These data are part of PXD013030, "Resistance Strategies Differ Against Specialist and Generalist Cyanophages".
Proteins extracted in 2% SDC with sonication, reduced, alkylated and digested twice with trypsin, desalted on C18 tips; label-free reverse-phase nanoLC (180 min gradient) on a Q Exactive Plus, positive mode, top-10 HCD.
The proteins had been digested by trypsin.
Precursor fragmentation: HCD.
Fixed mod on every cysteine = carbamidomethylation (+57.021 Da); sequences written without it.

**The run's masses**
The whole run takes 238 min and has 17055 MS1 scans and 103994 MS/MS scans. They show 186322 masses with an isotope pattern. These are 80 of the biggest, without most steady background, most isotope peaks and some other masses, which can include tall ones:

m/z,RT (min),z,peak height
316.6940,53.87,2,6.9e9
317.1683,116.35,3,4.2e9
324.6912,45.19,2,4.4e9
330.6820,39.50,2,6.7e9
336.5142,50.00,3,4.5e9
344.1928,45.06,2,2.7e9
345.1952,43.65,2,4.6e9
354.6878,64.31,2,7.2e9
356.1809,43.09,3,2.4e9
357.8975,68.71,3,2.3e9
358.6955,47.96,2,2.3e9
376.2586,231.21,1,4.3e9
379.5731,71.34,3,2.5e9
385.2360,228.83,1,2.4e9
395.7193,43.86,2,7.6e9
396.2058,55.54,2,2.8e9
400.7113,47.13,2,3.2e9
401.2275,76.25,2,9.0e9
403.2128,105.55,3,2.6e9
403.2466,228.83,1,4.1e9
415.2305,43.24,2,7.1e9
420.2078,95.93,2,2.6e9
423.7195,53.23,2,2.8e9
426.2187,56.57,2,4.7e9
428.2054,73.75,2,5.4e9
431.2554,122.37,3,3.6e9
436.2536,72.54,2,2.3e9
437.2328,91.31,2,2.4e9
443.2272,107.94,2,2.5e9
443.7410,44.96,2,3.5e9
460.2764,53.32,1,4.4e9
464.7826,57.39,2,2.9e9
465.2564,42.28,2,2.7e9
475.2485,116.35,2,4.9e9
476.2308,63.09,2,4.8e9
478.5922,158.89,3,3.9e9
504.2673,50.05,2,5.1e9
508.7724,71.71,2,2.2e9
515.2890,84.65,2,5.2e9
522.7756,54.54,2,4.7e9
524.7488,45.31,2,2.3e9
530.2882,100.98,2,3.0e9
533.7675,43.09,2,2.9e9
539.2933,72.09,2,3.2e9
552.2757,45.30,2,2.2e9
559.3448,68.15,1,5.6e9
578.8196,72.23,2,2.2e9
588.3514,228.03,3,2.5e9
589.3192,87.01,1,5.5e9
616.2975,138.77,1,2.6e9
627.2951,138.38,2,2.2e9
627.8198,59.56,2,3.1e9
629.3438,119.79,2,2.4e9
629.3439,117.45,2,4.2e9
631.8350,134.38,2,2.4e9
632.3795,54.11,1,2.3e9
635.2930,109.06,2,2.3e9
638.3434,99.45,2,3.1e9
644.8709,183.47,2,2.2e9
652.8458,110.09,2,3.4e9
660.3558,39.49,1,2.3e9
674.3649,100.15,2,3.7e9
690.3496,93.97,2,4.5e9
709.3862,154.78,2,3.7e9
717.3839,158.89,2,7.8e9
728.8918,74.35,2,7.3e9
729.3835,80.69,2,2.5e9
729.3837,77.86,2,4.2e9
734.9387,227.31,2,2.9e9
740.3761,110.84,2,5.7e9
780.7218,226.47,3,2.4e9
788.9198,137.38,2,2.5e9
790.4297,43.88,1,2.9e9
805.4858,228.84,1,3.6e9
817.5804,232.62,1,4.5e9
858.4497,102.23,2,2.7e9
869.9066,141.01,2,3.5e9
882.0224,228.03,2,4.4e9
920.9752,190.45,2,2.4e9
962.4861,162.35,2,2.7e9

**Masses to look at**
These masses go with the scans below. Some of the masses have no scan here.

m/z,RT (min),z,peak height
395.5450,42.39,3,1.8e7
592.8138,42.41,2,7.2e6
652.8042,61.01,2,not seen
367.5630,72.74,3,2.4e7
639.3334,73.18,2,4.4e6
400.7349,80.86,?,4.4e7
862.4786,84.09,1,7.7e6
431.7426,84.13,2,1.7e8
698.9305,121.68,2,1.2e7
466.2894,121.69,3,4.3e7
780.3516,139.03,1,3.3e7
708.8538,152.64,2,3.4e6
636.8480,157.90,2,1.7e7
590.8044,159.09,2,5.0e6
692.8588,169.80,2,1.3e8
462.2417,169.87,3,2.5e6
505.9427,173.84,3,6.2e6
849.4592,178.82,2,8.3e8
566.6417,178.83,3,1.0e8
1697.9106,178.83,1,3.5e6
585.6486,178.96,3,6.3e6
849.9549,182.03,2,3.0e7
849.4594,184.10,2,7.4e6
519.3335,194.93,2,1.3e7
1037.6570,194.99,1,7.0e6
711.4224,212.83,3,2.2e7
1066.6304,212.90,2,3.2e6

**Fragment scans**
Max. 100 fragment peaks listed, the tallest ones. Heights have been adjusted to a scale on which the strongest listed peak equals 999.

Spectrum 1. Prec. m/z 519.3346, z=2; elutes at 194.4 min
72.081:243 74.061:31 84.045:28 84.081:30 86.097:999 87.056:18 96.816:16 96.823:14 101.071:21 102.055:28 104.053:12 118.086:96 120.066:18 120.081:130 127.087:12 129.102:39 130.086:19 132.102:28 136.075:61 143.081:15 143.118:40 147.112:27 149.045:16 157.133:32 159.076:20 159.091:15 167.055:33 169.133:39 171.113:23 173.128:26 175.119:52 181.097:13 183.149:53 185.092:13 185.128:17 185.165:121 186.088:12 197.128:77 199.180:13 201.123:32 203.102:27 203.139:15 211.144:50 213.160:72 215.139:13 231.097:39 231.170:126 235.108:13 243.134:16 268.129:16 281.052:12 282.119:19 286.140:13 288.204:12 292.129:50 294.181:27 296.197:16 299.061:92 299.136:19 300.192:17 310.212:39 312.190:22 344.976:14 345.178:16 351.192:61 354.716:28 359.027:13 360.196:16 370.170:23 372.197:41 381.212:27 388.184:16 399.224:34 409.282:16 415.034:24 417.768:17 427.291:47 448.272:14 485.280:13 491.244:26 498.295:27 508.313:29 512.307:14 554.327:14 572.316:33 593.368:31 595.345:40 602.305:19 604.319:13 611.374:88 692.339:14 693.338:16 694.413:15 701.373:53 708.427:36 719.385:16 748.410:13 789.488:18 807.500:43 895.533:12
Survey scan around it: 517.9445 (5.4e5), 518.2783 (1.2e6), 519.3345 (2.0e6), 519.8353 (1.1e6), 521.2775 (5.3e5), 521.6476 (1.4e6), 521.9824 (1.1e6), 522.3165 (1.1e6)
Peak labels:
- 118.086: y(1)
- 231.170: y(2)
- 427.291: y(4)
- 213.160: b(2)
- 300.192: b(3)
- 498.295: b(5)
- 611.374: b(6)
- 708.427: b(7)
- 807.500: b(8)
- 409.282: y(4)-18
- 593.368: b(6)-18
- 789.488: b(8)-18
- 185.165: a(2)
- 169.133: PV-28 internal
- 173.128: IS-28 internal
- 183.149: LP-28 internal
- 185.092: SP internal
- 197.128: PV internal
- 201.123: IS internal
- 211.144: LP internal
- 215.139: TL internal
- 268.129: SPT-18 internal
- 286.140: SPT internal
- 294.181: PTL-18 internal
- 310.212: LPV internal
- 312.190: PTL internal
- 399.224: ISPT internal
- 508.313: PTLPV internal
- 72.081: imm V
- 74.061: imm T
- 86.097: imm L/I
Peptide call: VISPTLPVIV (high)

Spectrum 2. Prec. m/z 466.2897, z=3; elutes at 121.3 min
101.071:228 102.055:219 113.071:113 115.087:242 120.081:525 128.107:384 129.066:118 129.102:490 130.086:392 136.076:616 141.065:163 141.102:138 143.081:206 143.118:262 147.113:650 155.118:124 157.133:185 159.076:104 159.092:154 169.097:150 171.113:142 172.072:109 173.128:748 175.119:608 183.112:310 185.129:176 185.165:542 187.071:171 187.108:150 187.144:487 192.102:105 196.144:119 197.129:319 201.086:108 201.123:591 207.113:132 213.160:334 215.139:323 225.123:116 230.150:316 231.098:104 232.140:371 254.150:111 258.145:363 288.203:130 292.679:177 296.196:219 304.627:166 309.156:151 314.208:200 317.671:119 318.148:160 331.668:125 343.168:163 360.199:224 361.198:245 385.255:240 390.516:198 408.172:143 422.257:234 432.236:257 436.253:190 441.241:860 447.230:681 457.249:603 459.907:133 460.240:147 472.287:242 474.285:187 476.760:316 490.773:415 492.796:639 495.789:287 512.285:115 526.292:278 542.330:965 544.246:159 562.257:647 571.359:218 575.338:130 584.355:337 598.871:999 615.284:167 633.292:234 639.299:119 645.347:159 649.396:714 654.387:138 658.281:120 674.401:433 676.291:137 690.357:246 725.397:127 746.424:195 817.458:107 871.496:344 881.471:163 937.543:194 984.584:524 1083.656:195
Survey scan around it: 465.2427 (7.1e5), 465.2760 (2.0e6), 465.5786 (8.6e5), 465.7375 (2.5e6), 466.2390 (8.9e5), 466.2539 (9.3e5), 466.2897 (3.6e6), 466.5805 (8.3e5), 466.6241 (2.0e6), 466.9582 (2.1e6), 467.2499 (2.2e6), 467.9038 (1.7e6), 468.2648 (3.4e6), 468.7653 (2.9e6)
Peak labels:
- 147.113: y(1)
- 871.496: y(8)
- 436.253: y(8)(2+)
- 984.584: y(9)
- 492.796: y(9)(2+)
- 1083.656: y(10)
- 542.330: y(10)(2+)
- 598.871: y(11)(2+)
- 649.396: y(12)(2+)
- 201.123: b(2)
- 314.208: b(3)
- 129.102: y(1)-18
- 130.086: y(1)-17
- 183.112: b(2)-18
- 296.196: b(3)-18
- 173.128: a(2)
- 102.055: imm E
Peptide call: VTIVLGTRPEAIK (high)

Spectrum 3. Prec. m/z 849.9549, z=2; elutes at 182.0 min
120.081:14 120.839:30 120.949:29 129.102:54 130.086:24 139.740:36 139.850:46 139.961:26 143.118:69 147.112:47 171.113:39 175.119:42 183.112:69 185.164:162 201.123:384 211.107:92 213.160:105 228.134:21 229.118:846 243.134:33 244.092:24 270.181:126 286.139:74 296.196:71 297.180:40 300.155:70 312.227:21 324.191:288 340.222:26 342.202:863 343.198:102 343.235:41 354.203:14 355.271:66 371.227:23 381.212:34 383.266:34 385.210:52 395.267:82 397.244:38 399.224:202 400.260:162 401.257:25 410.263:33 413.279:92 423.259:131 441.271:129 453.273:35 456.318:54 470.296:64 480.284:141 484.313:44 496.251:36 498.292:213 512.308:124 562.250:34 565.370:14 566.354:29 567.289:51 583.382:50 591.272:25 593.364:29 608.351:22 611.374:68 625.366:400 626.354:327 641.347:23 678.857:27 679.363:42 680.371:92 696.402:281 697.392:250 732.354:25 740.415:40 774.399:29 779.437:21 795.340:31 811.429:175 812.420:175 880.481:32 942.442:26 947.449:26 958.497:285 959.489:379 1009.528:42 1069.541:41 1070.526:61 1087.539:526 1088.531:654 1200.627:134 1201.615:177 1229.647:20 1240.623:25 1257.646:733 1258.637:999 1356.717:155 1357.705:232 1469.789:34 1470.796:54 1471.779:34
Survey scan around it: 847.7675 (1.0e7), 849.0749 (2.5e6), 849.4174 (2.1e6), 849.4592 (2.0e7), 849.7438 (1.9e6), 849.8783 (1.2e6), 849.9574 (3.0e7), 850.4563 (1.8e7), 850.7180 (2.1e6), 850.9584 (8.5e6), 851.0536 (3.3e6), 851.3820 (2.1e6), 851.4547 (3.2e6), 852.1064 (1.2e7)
Peak labels:
- 147.112: y(1)
- 343.235: y(3)
- 400.260: y(4)
- 626.354: y(6)
- 697.392: y(7)
- 812.420: y(8)
- 959.489: y(9)
- 1088.531: y(10)
- 1201.615: y(11)
- 1258.637: y(12)
- 1357.705: y(13)
- 679.363: y(13)(2+)
- 1470.796: y(14)
- 229.118: b(2)
- 342.202: b(3)
- 441.271: b(4)
- 498.292: b(5)
- 611.374: b(6)
- 740.415: b(7)
- 129.102: y(1)-18
- 130.086: y(1)-17
- 680.371: y(7)-17
- 942.442: y(9)-17
- 1070.526: y(10)-18
- 1240.623: y(12)-18
- 211.107: b(2)-18
- 324.191: b(3)-18
- 423.259: b(4)-18
- 480.284: b(5)-18
- 593.364: b(6)-18
- 201.123: a(2)
- 413.279: a(4)
- 470.296: a(5)
- 583.382: a(6)
- 143.118: GI-28 internal
- 171.113: GI internal
- 185.164: VL-28 internal
- 213.160: VL internal
- 243.134: IE internal
- 270.181: LVG internal
- 300.155: GIE internal
- 312.227: VLV internal
- 383.266: LVGI internal
- 399.224: VGIE internal
- 120.081: imm F
Peptide call: EVLVGIEFDAPQ[Deamidated]GPVK (fairly high)

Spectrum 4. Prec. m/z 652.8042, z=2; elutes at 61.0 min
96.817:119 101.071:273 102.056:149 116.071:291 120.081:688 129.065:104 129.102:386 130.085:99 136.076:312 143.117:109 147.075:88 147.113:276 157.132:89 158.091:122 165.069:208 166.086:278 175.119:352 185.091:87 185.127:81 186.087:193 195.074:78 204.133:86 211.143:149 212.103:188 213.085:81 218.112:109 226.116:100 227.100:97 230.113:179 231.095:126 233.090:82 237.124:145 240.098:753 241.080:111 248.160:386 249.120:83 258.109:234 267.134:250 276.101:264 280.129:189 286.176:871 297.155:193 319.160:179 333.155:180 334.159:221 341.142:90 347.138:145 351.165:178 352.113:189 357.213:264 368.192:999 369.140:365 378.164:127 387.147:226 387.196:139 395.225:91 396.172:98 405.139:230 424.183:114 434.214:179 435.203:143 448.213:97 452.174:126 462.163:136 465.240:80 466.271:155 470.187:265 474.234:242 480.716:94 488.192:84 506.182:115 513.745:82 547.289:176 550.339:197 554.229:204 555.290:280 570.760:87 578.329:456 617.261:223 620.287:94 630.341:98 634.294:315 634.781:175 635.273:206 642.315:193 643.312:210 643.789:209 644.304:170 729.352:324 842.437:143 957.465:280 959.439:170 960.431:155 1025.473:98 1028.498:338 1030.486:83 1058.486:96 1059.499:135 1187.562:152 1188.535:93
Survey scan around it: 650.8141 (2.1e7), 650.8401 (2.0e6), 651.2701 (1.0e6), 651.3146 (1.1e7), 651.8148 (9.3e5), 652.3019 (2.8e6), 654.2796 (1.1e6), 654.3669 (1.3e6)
Peak labels:
- 175.119: y(1)
- 387.196: y(3)
- 555.290: y(5)
- 642.315: y(6)
- 729.352: y(7)
- 842.437: y(8)
- 957.465: y(9)
- 1028.498: y(10)
- 276.101: b(2)
- 347.138: b(3)
- 462.163: b(4)
- 158.091: y(1)-17
- 212.103: b(2)-64
- 643.789: precursor-17(2+)
- 101.071: imm Q
Peptide call: M[Oxidation]QADLSSPAPDR at M+1 (fairly high)

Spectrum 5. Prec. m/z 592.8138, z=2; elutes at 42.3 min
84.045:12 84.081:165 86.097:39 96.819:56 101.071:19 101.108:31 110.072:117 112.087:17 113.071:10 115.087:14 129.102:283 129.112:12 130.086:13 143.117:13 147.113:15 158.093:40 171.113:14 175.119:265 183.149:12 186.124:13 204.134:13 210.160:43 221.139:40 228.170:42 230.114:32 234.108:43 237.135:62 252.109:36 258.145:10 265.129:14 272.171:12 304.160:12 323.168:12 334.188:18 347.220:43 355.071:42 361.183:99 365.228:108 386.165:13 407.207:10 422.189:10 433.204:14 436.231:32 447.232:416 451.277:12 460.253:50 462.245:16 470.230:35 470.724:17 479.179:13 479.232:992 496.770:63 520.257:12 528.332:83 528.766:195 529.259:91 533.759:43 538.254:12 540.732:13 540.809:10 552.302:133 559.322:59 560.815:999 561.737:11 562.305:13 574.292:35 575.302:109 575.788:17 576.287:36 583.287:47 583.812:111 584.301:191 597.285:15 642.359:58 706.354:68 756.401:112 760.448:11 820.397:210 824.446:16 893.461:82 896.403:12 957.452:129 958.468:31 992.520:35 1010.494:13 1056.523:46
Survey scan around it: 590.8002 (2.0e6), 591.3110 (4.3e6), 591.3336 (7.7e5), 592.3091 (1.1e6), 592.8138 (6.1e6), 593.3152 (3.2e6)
Peak labels:
- 175.119: y(1)
- 304.160: y(2)
- 361.183: y(3)
- 460.253: y(4)
- 559.322: y(5)
- 706.354: y(6)
- 820.397: y(7)
- 957.452: y(8)
- 479.232: y(8)(2+)
- 1056.523: y(9)
- 528.766: y(9)(2+)
- 228.170: b(2)
- 365.228: b(3)
- 824.446: b(7)
- 1010.494: b(9)
- 158.093: y(1)-17
- 642.359: y(6)-64
- 756.401: y(7)-64
- 893.461: y(8)-64
- 447.232: y(8)-64(2+)
- 470.230: y(8)-18(2+)
- 470.724: y(8)-17(2+)
- 992.520: y(9)-64
- 520.257: y(9)-17(2+)
- 210.160: b(2)-18
- 347.220: b(3)-18
- 462.245: b(4)-17
- 562.305: b(5)-64
- 760.448: b(7)-64
- 101.108: a(1)
- 560.815: precursor-64(2+)
- 583.812: precursor-18(2+)
- 584.301: precursor-17(2+)
- 237.135: VH internal
- 252.109: HN internal
- 84.045: imm E-18
- 84.081: imm K-17
- 110.072: imm H
- 112.087: imm R-17
- 129.112: imm R
Peptide call: KVHNM[Oxidation]VVGER (high)

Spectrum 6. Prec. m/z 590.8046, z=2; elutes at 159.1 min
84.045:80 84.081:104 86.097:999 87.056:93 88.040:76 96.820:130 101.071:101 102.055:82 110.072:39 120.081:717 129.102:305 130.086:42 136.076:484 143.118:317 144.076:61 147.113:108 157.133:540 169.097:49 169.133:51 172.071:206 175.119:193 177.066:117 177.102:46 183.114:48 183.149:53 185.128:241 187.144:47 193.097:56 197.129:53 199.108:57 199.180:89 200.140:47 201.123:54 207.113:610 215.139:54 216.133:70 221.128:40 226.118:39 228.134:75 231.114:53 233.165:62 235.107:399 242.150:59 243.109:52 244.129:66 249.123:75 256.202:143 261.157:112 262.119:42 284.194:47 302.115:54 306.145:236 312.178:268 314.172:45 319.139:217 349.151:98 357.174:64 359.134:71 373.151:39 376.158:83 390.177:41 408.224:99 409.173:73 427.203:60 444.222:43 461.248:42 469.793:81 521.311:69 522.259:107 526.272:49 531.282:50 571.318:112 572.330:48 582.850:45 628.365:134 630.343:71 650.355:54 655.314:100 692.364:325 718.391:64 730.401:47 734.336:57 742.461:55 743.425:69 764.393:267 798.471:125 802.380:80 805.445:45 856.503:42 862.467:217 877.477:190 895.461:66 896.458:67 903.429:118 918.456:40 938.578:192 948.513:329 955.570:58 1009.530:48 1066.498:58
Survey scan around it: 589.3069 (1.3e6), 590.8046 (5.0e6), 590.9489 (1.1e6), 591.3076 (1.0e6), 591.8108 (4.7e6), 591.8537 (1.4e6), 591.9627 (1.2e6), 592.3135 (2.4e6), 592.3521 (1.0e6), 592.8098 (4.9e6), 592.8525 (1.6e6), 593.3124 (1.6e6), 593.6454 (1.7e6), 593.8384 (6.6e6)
Peak labels:
- 147.113: y(1)
- 409.173: y(3)
- 522.259: y(4)
- 692.364: y(6)
- 805.445: y(7)
- 862.467: y(8)
- 1009.530: y(9)
- 172.071: b(2)
- 319.139: b(3)
- 376.158: b(4)
- 129.102: y(1)-18
- 130.086: y(1)-17
- 244.129: y(2)-18
- 628.365: y(6)-64
- 798.471: y(8)-64
- 302.115: b(3)-17
- 359.134: b(4)-17
- 87.056: a(1)
- 144.076: a(2)
- 228.134: GIG internal
- 262.119: GFG internal
- 284.194: IGI internal
- 84.081: imm K-17
- 86.097: imm L/I
- 88.040: imm D
- 120.081: imm F
Peptide call: NGFGIGILM[Oxidation]DK (high)

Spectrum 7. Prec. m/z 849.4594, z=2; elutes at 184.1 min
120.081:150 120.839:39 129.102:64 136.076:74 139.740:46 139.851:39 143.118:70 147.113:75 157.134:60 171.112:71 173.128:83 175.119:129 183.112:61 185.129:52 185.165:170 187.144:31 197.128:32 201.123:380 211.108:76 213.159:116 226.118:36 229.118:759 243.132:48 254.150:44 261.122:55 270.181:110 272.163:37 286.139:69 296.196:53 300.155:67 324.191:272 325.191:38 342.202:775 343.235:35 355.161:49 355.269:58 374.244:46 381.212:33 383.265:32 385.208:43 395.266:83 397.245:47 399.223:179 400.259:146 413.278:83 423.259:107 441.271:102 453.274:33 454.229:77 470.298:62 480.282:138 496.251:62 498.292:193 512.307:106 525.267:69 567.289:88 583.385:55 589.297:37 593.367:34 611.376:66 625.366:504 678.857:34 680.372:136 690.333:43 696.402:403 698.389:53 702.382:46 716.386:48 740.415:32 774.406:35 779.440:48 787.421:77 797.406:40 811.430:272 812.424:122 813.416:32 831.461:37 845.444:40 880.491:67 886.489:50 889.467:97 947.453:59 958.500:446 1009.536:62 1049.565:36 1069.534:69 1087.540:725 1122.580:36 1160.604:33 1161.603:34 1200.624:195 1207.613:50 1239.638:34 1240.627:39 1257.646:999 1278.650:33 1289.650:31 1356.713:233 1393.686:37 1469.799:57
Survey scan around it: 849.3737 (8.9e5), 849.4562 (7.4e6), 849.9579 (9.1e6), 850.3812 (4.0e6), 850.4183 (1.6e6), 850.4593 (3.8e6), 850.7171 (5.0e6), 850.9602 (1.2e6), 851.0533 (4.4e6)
Against scan 3, this peptide measures about 0.99 Da lighter. The peaks in common include that scan's b(3), b(4), b(5), b(6), b(7), y(1), y(3) and y(4). Moved by the same mass: that scan's y(6) to 625.366, y(7) to 696.402, y(8) to 811.430, y(9) to 958.500, y(10) to 1087.540.
Peak labels:
- 147.113: y(1)
- 343.235: y(3)
- 400.259: y(4)
- 625.366: y(6)
- 696.402: y(7)
- 811.430: y(8)
- 958.500: y(9)
- 1087.540: y(10)
- 1200.624: y(11)
- 1257.646: y(12)
- 1356.713: y(13)
- 678.857: y(13)(2+)
- 1469.799: y(14)
- 229.118: b(2)
- 342.202: b(3)
- 441.271: b(4)
- 498.292: b(5)
- 611.376: b(6)
- 740.415: b(7)
- 129.102: y(1)-18
- 1069.534: y(10)-18
- 1239.638: y(12)-18
- 1240.627: y(12)-17
- 211.108: b(2)-18
- 324.191: b(3)-18
- 423.259: b(4)-18
- 480.282: b(5)-18
- 593.367: b(6)-18
- 201.123: a(2)
- 413.278: a(4)
- 470.298: a(5)
- 143.118: GI-28 internal
- 171.112: GI internal
- 185.165: VL-28 internal
- 197.128: PV internal
- 213.159: VL internal
- 226.118: PQ internal
- 243.132: IE internal
- 254.150: GPV internal
- 270.181: LVG internal
- 300.155: GIE internal
- 383.265: LVGI internal
- 399.223: VGIE internal
- 120.081: imm F
Peptide call: EVLVGIEFDAPQGPVK (high)

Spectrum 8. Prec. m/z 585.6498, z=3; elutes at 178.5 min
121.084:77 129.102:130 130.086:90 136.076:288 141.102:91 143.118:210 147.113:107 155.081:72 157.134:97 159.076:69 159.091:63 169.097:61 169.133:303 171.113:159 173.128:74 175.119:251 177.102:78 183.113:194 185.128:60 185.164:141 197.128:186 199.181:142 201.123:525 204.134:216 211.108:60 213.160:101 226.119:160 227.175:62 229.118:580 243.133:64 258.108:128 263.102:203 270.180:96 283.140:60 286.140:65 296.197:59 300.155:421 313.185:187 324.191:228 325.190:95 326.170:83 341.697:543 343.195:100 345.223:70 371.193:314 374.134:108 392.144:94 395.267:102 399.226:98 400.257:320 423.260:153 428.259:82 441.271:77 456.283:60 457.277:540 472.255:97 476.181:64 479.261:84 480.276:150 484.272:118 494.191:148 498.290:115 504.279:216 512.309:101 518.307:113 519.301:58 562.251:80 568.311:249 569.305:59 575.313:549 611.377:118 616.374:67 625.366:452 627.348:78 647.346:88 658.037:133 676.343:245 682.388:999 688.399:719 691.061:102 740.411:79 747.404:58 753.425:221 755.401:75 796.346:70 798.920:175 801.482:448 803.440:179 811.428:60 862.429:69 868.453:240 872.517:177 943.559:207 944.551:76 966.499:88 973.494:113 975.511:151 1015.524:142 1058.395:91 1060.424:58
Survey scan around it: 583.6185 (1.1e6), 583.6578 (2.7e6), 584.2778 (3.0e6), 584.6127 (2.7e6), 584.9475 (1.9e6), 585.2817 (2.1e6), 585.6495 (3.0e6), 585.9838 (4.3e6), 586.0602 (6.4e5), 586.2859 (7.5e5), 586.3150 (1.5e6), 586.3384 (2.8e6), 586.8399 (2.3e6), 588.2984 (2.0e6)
Peak labels: no assignments
Peptide call: not identified

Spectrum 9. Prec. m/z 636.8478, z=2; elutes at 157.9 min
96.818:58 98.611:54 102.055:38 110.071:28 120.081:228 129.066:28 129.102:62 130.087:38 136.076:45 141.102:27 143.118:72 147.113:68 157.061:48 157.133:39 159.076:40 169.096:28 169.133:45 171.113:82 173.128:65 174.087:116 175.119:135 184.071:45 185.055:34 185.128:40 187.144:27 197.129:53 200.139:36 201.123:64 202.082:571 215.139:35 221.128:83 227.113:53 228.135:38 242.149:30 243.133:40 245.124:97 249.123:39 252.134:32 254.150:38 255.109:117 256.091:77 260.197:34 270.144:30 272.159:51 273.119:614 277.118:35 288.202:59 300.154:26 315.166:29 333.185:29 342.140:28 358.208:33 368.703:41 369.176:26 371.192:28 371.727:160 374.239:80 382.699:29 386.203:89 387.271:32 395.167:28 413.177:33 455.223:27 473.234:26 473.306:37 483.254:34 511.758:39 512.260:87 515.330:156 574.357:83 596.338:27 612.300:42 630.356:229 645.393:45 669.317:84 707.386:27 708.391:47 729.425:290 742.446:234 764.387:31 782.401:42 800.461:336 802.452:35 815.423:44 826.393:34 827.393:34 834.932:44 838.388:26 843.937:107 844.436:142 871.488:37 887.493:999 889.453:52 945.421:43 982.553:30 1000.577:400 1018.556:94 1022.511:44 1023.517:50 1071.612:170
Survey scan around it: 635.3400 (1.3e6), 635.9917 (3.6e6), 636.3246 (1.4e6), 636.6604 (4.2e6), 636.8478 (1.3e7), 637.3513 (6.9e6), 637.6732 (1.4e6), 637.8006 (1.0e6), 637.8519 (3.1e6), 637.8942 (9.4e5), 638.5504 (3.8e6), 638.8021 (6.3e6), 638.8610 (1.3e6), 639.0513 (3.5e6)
Peak labels:
- 175.119: y(1)
- 288.202: y(2)
- 387.271: y(3)
- 515.330: y(4)
- 630.356: y(5)
- 729.425: y(6)
- 800.461: y(7)
- 887.493: y(8)
- 1000.577: y(9)
- 1071.612: y(10)
- 202.082: b(2)
- 273.119: b(3)
- 386.203: b(4)
- 473.234: b(5)
- 184.071: b(2)-18
- 185.055: b(2)-17
- 255.109: b(3)-18
- 256.091: b(3)-17
- 369.176: b(4)-17
- 455.223: b(5)-18
- 174.087: a(2)
- 245.124: a(3)
- 358.208: a(4)
- 143.118: AV-28 internal
- 157.133: AL-28 internal
- 159.076: SA internal
- 171.113: AV internal
- 173.128: LS-28 internal
- 185.128: AL internal
- 200.139: QV-28 internal
- 201.123: LS internal
- 228.135: QV internal
- 254.150: SAL-18 internal
- 272.159: SAL internal
Peptide call: NSALSAVDQVLR (high)

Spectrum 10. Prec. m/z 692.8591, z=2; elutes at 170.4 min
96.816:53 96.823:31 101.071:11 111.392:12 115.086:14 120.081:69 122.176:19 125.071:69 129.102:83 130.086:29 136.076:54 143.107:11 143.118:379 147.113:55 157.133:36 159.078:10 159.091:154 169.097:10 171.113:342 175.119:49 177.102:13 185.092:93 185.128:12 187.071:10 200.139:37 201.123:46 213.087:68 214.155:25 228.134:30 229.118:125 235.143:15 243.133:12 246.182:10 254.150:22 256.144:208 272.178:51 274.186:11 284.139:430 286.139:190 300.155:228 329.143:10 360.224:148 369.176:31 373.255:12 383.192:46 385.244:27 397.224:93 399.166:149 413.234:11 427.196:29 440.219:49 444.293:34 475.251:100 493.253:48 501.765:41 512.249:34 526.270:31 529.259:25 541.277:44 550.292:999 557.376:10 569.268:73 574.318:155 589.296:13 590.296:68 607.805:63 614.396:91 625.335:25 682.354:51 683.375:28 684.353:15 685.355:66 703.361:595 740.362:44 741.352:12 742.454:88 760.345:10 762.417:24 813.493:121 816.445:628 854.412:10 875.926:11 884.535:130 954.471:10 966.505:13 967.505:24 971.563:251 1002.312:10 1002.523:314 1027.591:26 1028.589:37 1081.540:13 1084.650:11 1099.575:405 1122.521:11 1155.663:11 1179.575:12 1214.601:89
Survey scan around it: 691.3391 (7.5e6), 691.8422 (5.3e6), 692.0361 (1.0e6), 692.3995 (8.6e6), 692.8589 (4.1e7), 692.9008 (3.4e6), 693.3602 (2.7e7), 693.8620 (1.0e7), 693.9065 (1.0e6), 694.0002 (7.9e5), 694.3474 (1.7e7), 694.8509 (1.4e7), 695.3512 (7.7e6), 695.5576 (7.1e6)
Peak labels:
- 147.113: y(1)
- 246.182: y(2)
- 360.224: y(4)
- 475.251: y(5)
- 574.318: y(6)
- 703.361: y(7)
- 816.445: y(8)
- 1002.523: y(9)
- 501.765: y(9)(2+)
- 1099.575: y(10)
- 550.292: y(10)(2+)
- 1214.601: y(11)
- 607.805: y(11)(2+)
- 171.113: b(2)
- 286.139: b(3)
- 383.192: b(4)
- 569.268: b(5)
- 682.354: b(6)
- 129.102: y(1)-18
- 130.086: y(1)-17
- 685.355: y(7)-18
- 493.253: y(9)-17(2+)
- 143.118: a(2)
- 541.277: a(5)
- 185.092: DP-28 internal
- 201.123: LD-28 internal
- 213.087: DP internal
- 229.118: LD internal
- 243.133: IE internal
- 256.144: PW-28 internal
- 284.139: PW internal
- 329.143: VDGG internal
- 397.224: PWI internal
- 399.166: DPW internal
- 512.249: LDPW internal
- 625.335: PWIEV internal
- 740.362: PWIEVD internal
- 159.091: imm W
Peptide call: GLDPWIEVDGGVK (high)

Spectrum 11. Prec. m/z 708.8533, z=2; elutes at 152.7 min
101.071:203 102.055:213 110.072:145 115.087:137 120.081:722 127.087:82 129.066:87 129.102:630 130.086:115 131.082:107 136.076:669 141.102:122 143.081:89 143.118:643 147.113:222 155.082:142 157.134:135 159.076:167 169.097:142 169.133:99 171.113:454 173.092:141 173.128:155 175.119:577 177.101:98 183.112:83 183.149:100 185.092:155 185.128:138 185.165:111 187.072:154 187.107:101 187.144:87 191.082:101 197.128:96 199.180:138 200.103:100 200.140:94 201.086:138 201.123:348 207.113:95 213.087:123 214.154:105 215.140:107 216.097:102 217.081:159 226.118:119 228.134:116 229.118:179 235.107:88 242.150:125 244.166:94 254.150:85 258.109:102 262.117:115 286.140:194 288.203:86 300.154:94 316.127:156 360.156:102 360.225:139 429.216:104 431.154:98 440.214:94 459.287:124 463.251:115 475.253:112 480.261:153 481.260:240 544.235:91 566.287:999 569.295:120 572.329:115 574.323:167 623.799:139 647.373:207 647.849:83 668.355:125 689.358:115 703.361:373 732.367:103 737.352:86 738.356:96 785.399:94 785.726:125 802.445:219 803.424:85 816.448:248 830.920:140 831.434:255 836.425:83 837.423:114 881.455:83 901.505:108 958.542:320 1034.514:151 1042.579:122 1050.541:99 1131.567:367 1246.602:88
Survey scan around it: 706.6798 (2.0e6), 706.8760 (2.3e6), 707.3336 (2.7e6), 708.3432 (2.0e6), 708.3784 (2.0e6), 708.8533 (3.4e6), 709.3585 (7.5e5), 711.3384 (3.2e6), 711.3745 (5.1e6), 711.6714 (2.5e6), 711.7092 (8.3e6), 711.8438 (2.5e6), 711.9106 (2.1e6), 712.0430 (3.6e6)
Relative to scan 10, this peptide measures about 31.99 Da heavier. The peaks in common include that scan's b(2), b(3), y(1), y(4), y(5), y(6), y(7) and y(8). Moved by the same mass, divided by the ion's charge: scan 10's y(9) to 1034.514, y(10) to 1131.567, y(10)(2+) to 566.287, y(11) to 1246.602, y(11)(2+) to 623.799.
Peak labels:
- 147.113: y(1)
- 360.225: y(4)
- 475.253: y(5)
- 574.323: y(6)
- 703.361: y(7)
- 816.448: y(8)
- 1034.514: y(9)
- 1131.567: y(10)
- 566.287: y(10)(2+)
- 1246.602: y(11)
- 623.799: y(11)(2+)
- 171.113: b(2)
- 286.140: b(3)
- 129.102: y(1)-18
- 130.086: y(1)-17
- 143.118: a(2)
- 429.216: PW[Dioxidation]I internal
- 431.154: DPW[Dioxidation] internal
- 102.055: imm E
Peptide call: GLDPW[Dioxidation]IEVDGGVK (fairly high)

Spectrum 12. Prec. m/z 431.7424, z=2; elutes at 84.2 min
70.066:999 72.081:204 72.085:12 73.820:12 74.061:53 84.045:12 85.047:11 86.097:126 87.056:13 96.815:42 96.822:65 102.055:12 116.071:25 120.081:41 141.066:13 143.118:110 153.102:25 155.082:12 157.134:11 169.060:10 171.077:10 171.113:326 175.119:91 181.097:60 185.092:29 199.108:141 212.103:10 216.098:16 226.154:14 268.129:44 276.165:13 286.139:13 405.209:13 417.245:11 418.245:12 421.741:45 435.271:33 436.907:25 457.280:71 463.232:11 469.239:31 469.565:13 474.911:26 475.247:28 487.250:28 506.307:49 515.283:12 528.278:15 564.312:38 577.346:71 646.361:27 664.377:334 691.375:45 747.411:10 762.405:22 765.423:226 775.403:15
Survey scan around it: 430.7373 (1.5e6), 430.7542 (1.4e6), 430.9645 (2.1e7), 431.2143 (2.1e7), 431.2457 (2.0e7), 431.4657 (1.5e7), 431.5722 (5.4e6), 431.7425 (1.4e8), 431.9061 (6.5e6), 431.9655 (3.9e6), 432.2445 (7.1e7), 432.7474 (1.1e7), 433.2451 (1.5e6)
Peak labels:
- 175.119: y(1)
- 435.271: y(3)
- 506.307: y(4)
- 577.346: y(5)
- 664.377: y(6)
- 765.423: y(7)
- 199.108: b(2)
- 286.139: b(3)
- 418.245: y(3)-17
- 646.361: y(6)-18
- 747.411: y(7)-18
- 181.097: b(2)-18
- 268.129: b(3)-18
- 171.113: a(2)
- 70.066: imm P
- 74.061: imm T
- 86.097: imm L/I
- 120.081: imm F
Peptide call: PTSAAFLR (high)

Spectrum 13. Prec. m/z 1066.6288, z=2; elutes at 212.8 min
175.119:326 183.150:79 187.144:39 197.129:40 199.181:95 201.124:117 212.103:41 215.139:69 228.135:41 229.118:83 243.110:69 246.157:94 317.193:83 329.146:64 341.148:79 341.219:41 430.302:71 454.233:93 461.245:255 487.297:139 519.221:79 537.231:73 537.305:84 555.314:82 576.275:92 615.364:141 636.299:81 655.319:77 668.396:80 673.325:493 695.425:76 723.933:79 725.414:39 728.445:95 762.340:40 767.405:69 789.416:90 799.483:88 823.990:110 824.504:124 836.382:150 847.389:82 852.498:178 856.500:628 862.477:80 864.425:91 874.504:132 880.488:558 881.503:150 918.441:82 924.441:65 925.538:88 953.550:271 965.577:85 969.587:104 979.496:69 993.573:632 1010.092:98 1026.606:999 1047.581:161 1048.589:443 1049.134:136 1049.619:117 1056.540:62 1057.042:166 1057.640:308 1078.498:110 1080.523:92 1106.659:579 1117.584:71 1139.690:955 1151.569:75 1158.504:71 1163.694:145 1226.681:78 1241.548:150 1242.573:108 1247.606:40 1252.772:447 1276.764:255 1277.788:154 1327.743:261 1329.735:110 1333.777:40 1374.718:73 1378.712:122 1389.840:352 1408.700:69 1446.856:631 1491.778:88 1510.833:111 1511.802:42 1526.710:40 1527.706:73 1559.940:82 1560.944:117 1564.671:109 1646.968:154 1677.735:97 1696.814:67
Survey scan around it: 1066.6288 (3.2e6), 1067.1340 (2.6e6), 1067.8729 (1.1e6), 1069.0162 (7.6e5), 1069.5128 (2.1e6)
Peak labels:
- 175.119: y(1)
- 246.157: y(2)
- 317.193: y(3)
- 487.297: y(5)
- 615.364: y(6)
- 728.445: y(7)
- 799.483: y(8)
- 856.500: y(9)
- 969.587: y(10)
- 1026.606: y(11)
- 1139.690: y(12)
- 1252.772: y(13)
- 1389.840: y(14)
- 695.425: y(14)(2+)
- 1446.856: y(15)
- 723.933: y(15)(2+)
- 1559.940: y(16)
- 1646.968: y(17)
- 823.990: y(17)(2+)
- 874.504: y(18)(2+)
- 953.550: y(20)(2+)
- 1010.092: y(21)(2+)
- 880.488: b(9)
- 993.573: b(10)
- 1106.659: b(11)
- 1163.694: b(12)
- 1276.764: b(13)
- 1333.777: b(14)
- 555.314: b(6)-18
- 668.396: b(7)-18
- 725.414: b(8)-18
- 862.477: b(9)-18
- 199.181: a(2)
- 852.498: a(9)
- 965.577: a(10)
- 1057.640: precursor-18(2+)
- 201.124: SL internal
- 228.135: GIG internal
- 341.219: IGIG internal
- 1560.944: y(16)+i
Peptide call: LLGTTSLGHIIGIGAIQGLAAR (high)

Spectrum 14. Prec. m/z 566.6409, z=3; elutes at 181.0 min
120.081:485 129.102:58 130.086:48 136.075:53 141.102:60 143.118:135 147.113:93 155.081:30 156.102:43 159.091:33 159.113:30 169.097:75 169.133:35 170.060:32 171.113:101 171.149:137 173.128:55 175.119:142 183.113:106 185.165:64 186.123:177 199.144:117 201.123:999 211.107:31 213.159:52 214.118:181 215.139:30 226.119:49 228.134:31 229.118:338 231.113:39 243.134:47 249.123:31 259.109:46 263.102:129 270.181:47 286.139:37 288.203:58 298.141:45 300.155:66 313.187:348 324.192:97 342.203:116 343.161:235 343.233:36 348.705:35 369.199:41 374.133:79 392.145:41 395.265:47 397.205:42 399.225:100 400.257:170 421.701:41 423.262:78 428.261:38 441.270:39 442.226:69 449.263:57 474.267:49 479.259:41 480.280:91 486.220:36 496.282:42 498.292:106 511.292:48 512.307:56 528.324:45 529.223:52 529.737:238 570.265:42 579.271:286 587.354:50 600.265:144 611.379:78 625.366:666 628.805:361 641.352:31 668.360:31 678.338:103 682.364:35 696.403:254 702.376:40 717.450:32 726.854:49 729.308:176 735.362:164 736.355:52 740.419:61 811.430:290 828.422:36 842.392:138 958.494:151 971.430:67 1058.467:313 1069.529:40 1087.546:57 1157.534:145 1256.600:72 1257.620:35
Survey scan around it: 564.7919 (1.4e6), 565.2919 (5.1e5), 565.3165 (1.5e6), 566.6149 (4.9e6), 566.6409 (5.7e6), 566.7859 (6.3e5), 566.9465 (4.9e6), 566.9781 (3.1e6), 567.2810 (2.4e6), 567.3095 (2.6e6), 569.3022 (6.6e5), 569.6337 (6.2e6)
The same neutral mass as scan 7, at another charge, but 3 min earlier. Shared peaks include that scan's y(1), y(3), y(4), y(6), y(7), y(8), y(9) and y(10).
Peak labels:
- 147.113: y(1)
- 343.233: y(3)
- 400.257: y(4)
- 625.366: y(6)
- 313.187: y(6)(2+)
- 696.403: y(7)
- 348.705: y(7)(2+)
- 811.430: y(8)
- 958.494: y(9)
- 1087.546: y(10)
- 229.118: b(2)
- 342.203: b(3)
- 441.270: b(4)
- 498.292: b(5)
- 611.379: b(6)
- 740.419: b(7)
- 129.102: y(1)-18
- 130.086: y(1)-17
- 511.292: y(5)-17
- 1069.529: y(10)-18
- 211.107: b(2)-18
- 324.192: b(3)-18
- 423.262: b(4)-18
- 480.280: b(5)-18
- 201.123: a(2)
- 141.102: AP-28 internal
- 143.118: GI-28 internal
- 155.081: GP internal
- 169.097: AP internal
- 171.113: GI internal
- 185.165: VL-28 internal
- 213.159: VL internal
- 215.139: IE-28 internal
- 226.119: PQ internal
- 243.134: IE internal
- 263.102: FD internal
- 270.181: LVG internal
- 300.155: GIE internal
- 374.133: EFD-18 internal
- 392.145: EFD internal
- 399.225: VGIE internal
- 479.259: PQGPV internal
- 120.081: imm F
Peptide call: EVLVGIEFDAPQGPVK (high)

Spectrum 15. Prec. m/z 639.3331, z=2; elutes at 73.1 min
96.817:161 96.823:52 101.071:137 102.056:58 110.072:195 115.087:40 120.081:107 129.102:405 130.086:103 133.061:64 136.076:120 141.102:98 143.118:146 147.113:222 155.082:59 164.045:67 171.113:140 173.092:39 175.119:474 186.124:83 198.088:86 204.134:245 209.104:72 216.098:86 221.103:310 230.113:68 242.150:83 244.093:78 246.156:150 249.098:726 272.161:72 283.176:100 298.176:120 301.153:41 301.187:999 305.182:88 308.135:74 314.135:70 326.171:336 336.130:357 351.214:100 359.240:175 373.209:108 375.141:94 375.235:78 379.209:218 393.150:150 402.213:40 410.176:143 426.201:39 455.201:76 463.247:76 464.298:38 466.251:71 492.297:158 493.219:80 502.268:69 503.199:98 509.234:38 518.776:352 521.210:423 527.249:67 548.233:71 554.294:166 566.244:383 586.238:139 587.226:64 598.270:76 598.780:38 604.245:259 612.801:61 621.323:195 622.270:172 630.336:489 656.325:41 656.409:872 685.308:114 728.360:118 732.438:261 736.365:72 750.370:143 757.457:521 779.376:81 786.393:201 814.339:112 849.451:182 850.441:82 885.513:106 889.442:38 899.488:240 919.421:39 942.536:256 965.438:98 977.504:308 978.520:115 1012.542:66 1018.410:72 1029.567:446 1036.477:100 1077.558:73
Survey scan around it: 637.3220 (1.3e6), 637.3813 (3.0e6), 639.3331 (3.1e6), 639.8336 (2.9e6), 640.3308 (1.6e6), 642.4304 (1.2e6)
Peak labels:
- 175.119: y(1)
- 246.156: y(2)
- 359.240: y(3)
- 656.409: y(6)
- 757.457: y(7)
- 885.513: y(8)
- 942.536: y(9)
- 1029.567: y(10)
- 249.098: b(2)
- 336.130: b(3)
- 393.150: b(4)
- 521.210: b(5)
- 919.421: b(9)
- 1012.542: y(10)-17
- 375.141: b(4)-18
- 503.199: b(5)-18
- 604.245: b(6)-18
- 221.103: a(2)
- 308.135: a(3)
- 493.219: a(5)
- 298.176: PTV internal
- 410.176: HSGQ internal
- 101.071: imm Q
- 110.072: imm H
Peptide call: [Gln->pyro-Glu]-QHSGQTPTVLAR (high)

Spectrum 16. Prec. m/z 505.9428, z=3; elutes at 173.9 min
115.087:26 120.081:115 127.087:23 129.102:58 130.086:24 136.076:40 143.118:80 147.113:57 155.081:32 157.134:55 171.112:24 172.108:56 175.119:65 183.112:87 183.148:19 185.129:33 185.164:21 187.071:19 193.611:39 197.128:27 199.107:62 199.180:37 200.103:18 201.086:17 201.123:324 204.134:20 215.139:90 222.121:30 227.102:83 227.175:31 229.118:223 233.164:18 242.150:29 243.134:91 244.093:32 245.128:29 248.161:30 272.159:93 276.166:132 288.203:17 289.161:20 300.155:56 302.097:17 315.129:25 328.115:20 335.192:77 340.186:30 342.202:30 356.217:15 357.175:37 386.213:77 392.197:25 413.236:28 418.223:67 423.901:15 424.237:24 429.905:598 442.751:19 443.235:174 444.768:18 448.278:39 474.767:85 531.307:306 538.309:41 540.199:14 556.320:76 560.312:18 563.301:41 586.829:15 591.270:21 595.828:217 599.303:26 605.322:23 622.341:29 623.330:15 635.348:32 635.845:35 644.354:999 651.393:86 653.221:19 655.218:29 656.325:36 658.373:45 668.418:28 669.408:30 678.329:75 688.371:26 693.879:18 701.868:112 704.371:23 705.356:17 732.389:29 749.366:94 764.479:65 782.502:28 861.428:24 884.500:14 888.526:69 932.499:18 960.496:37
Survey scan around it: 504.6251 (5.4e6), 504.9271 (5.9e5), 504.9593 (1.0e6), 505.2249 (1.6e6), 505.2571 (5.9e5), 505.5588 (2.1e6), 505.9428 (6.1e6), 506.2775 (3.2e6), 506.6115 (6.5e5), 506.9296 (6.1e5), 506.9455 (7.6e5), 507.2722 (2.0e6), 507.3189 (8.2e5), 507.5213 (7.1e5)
Peak labels: no assignments
Peptide call: none found

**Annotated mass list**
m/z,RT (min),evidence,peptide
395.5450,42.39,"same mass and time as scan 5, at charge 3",KVHNM[Oxidation]VVGER
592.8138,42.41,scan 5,KVHNM[Oxidation]VVGER
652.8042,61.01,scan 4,M[Oxidation]QADLSSPAPDR at M+1
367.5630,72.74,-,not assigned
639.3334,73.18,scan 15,[Gln->pyro-Glu]-QHSGQTPTVLAR
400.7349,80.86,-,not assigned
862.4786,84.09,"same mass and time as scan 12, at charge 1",PTSAAFLR
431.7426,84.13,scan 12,PTSAAFLR
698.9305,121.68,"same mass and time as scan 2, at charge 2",VTIVLGTRPEAIK
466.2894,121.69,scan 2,VTIVLGTRPEAIK
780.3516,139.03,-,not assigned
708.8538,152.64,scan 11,GLDPW[Dioxidation]IEVDGGVK
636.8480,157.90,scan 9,NSALSAVDQVLR
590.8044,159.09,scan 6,NGFGIGILM[Oxidation]DK
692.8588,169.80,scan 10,GLDPWIEVDGGVK
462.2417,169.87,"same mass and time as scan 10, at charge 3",GLDPWIEVDGGVK
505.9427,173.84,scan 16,not assigned
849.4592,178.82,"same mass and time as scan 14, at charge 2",EVLVGIEFDAPQGPVK
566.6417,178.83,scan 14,EVLVGIEFDAPQGPVK
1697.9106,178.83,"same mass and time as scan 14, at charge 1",EVLVGIEFDAPQGPVK
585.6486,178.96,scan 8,not assigned
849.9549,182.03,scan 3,EVLVGIEFDAPQ[Deamidated]GPVK
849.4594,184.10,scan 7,EVLVGIEFDAPQGPVK
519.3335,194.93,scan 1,VISPTLPVIV
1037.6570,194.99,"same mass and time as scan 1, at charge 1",VISPTLPVIV
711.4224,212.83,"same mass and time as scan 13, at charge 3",LLGTTSLGHIIGIGAIQGLAAR
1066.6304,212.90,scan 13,LLGTTSLGHIIGIGAIQGLAAR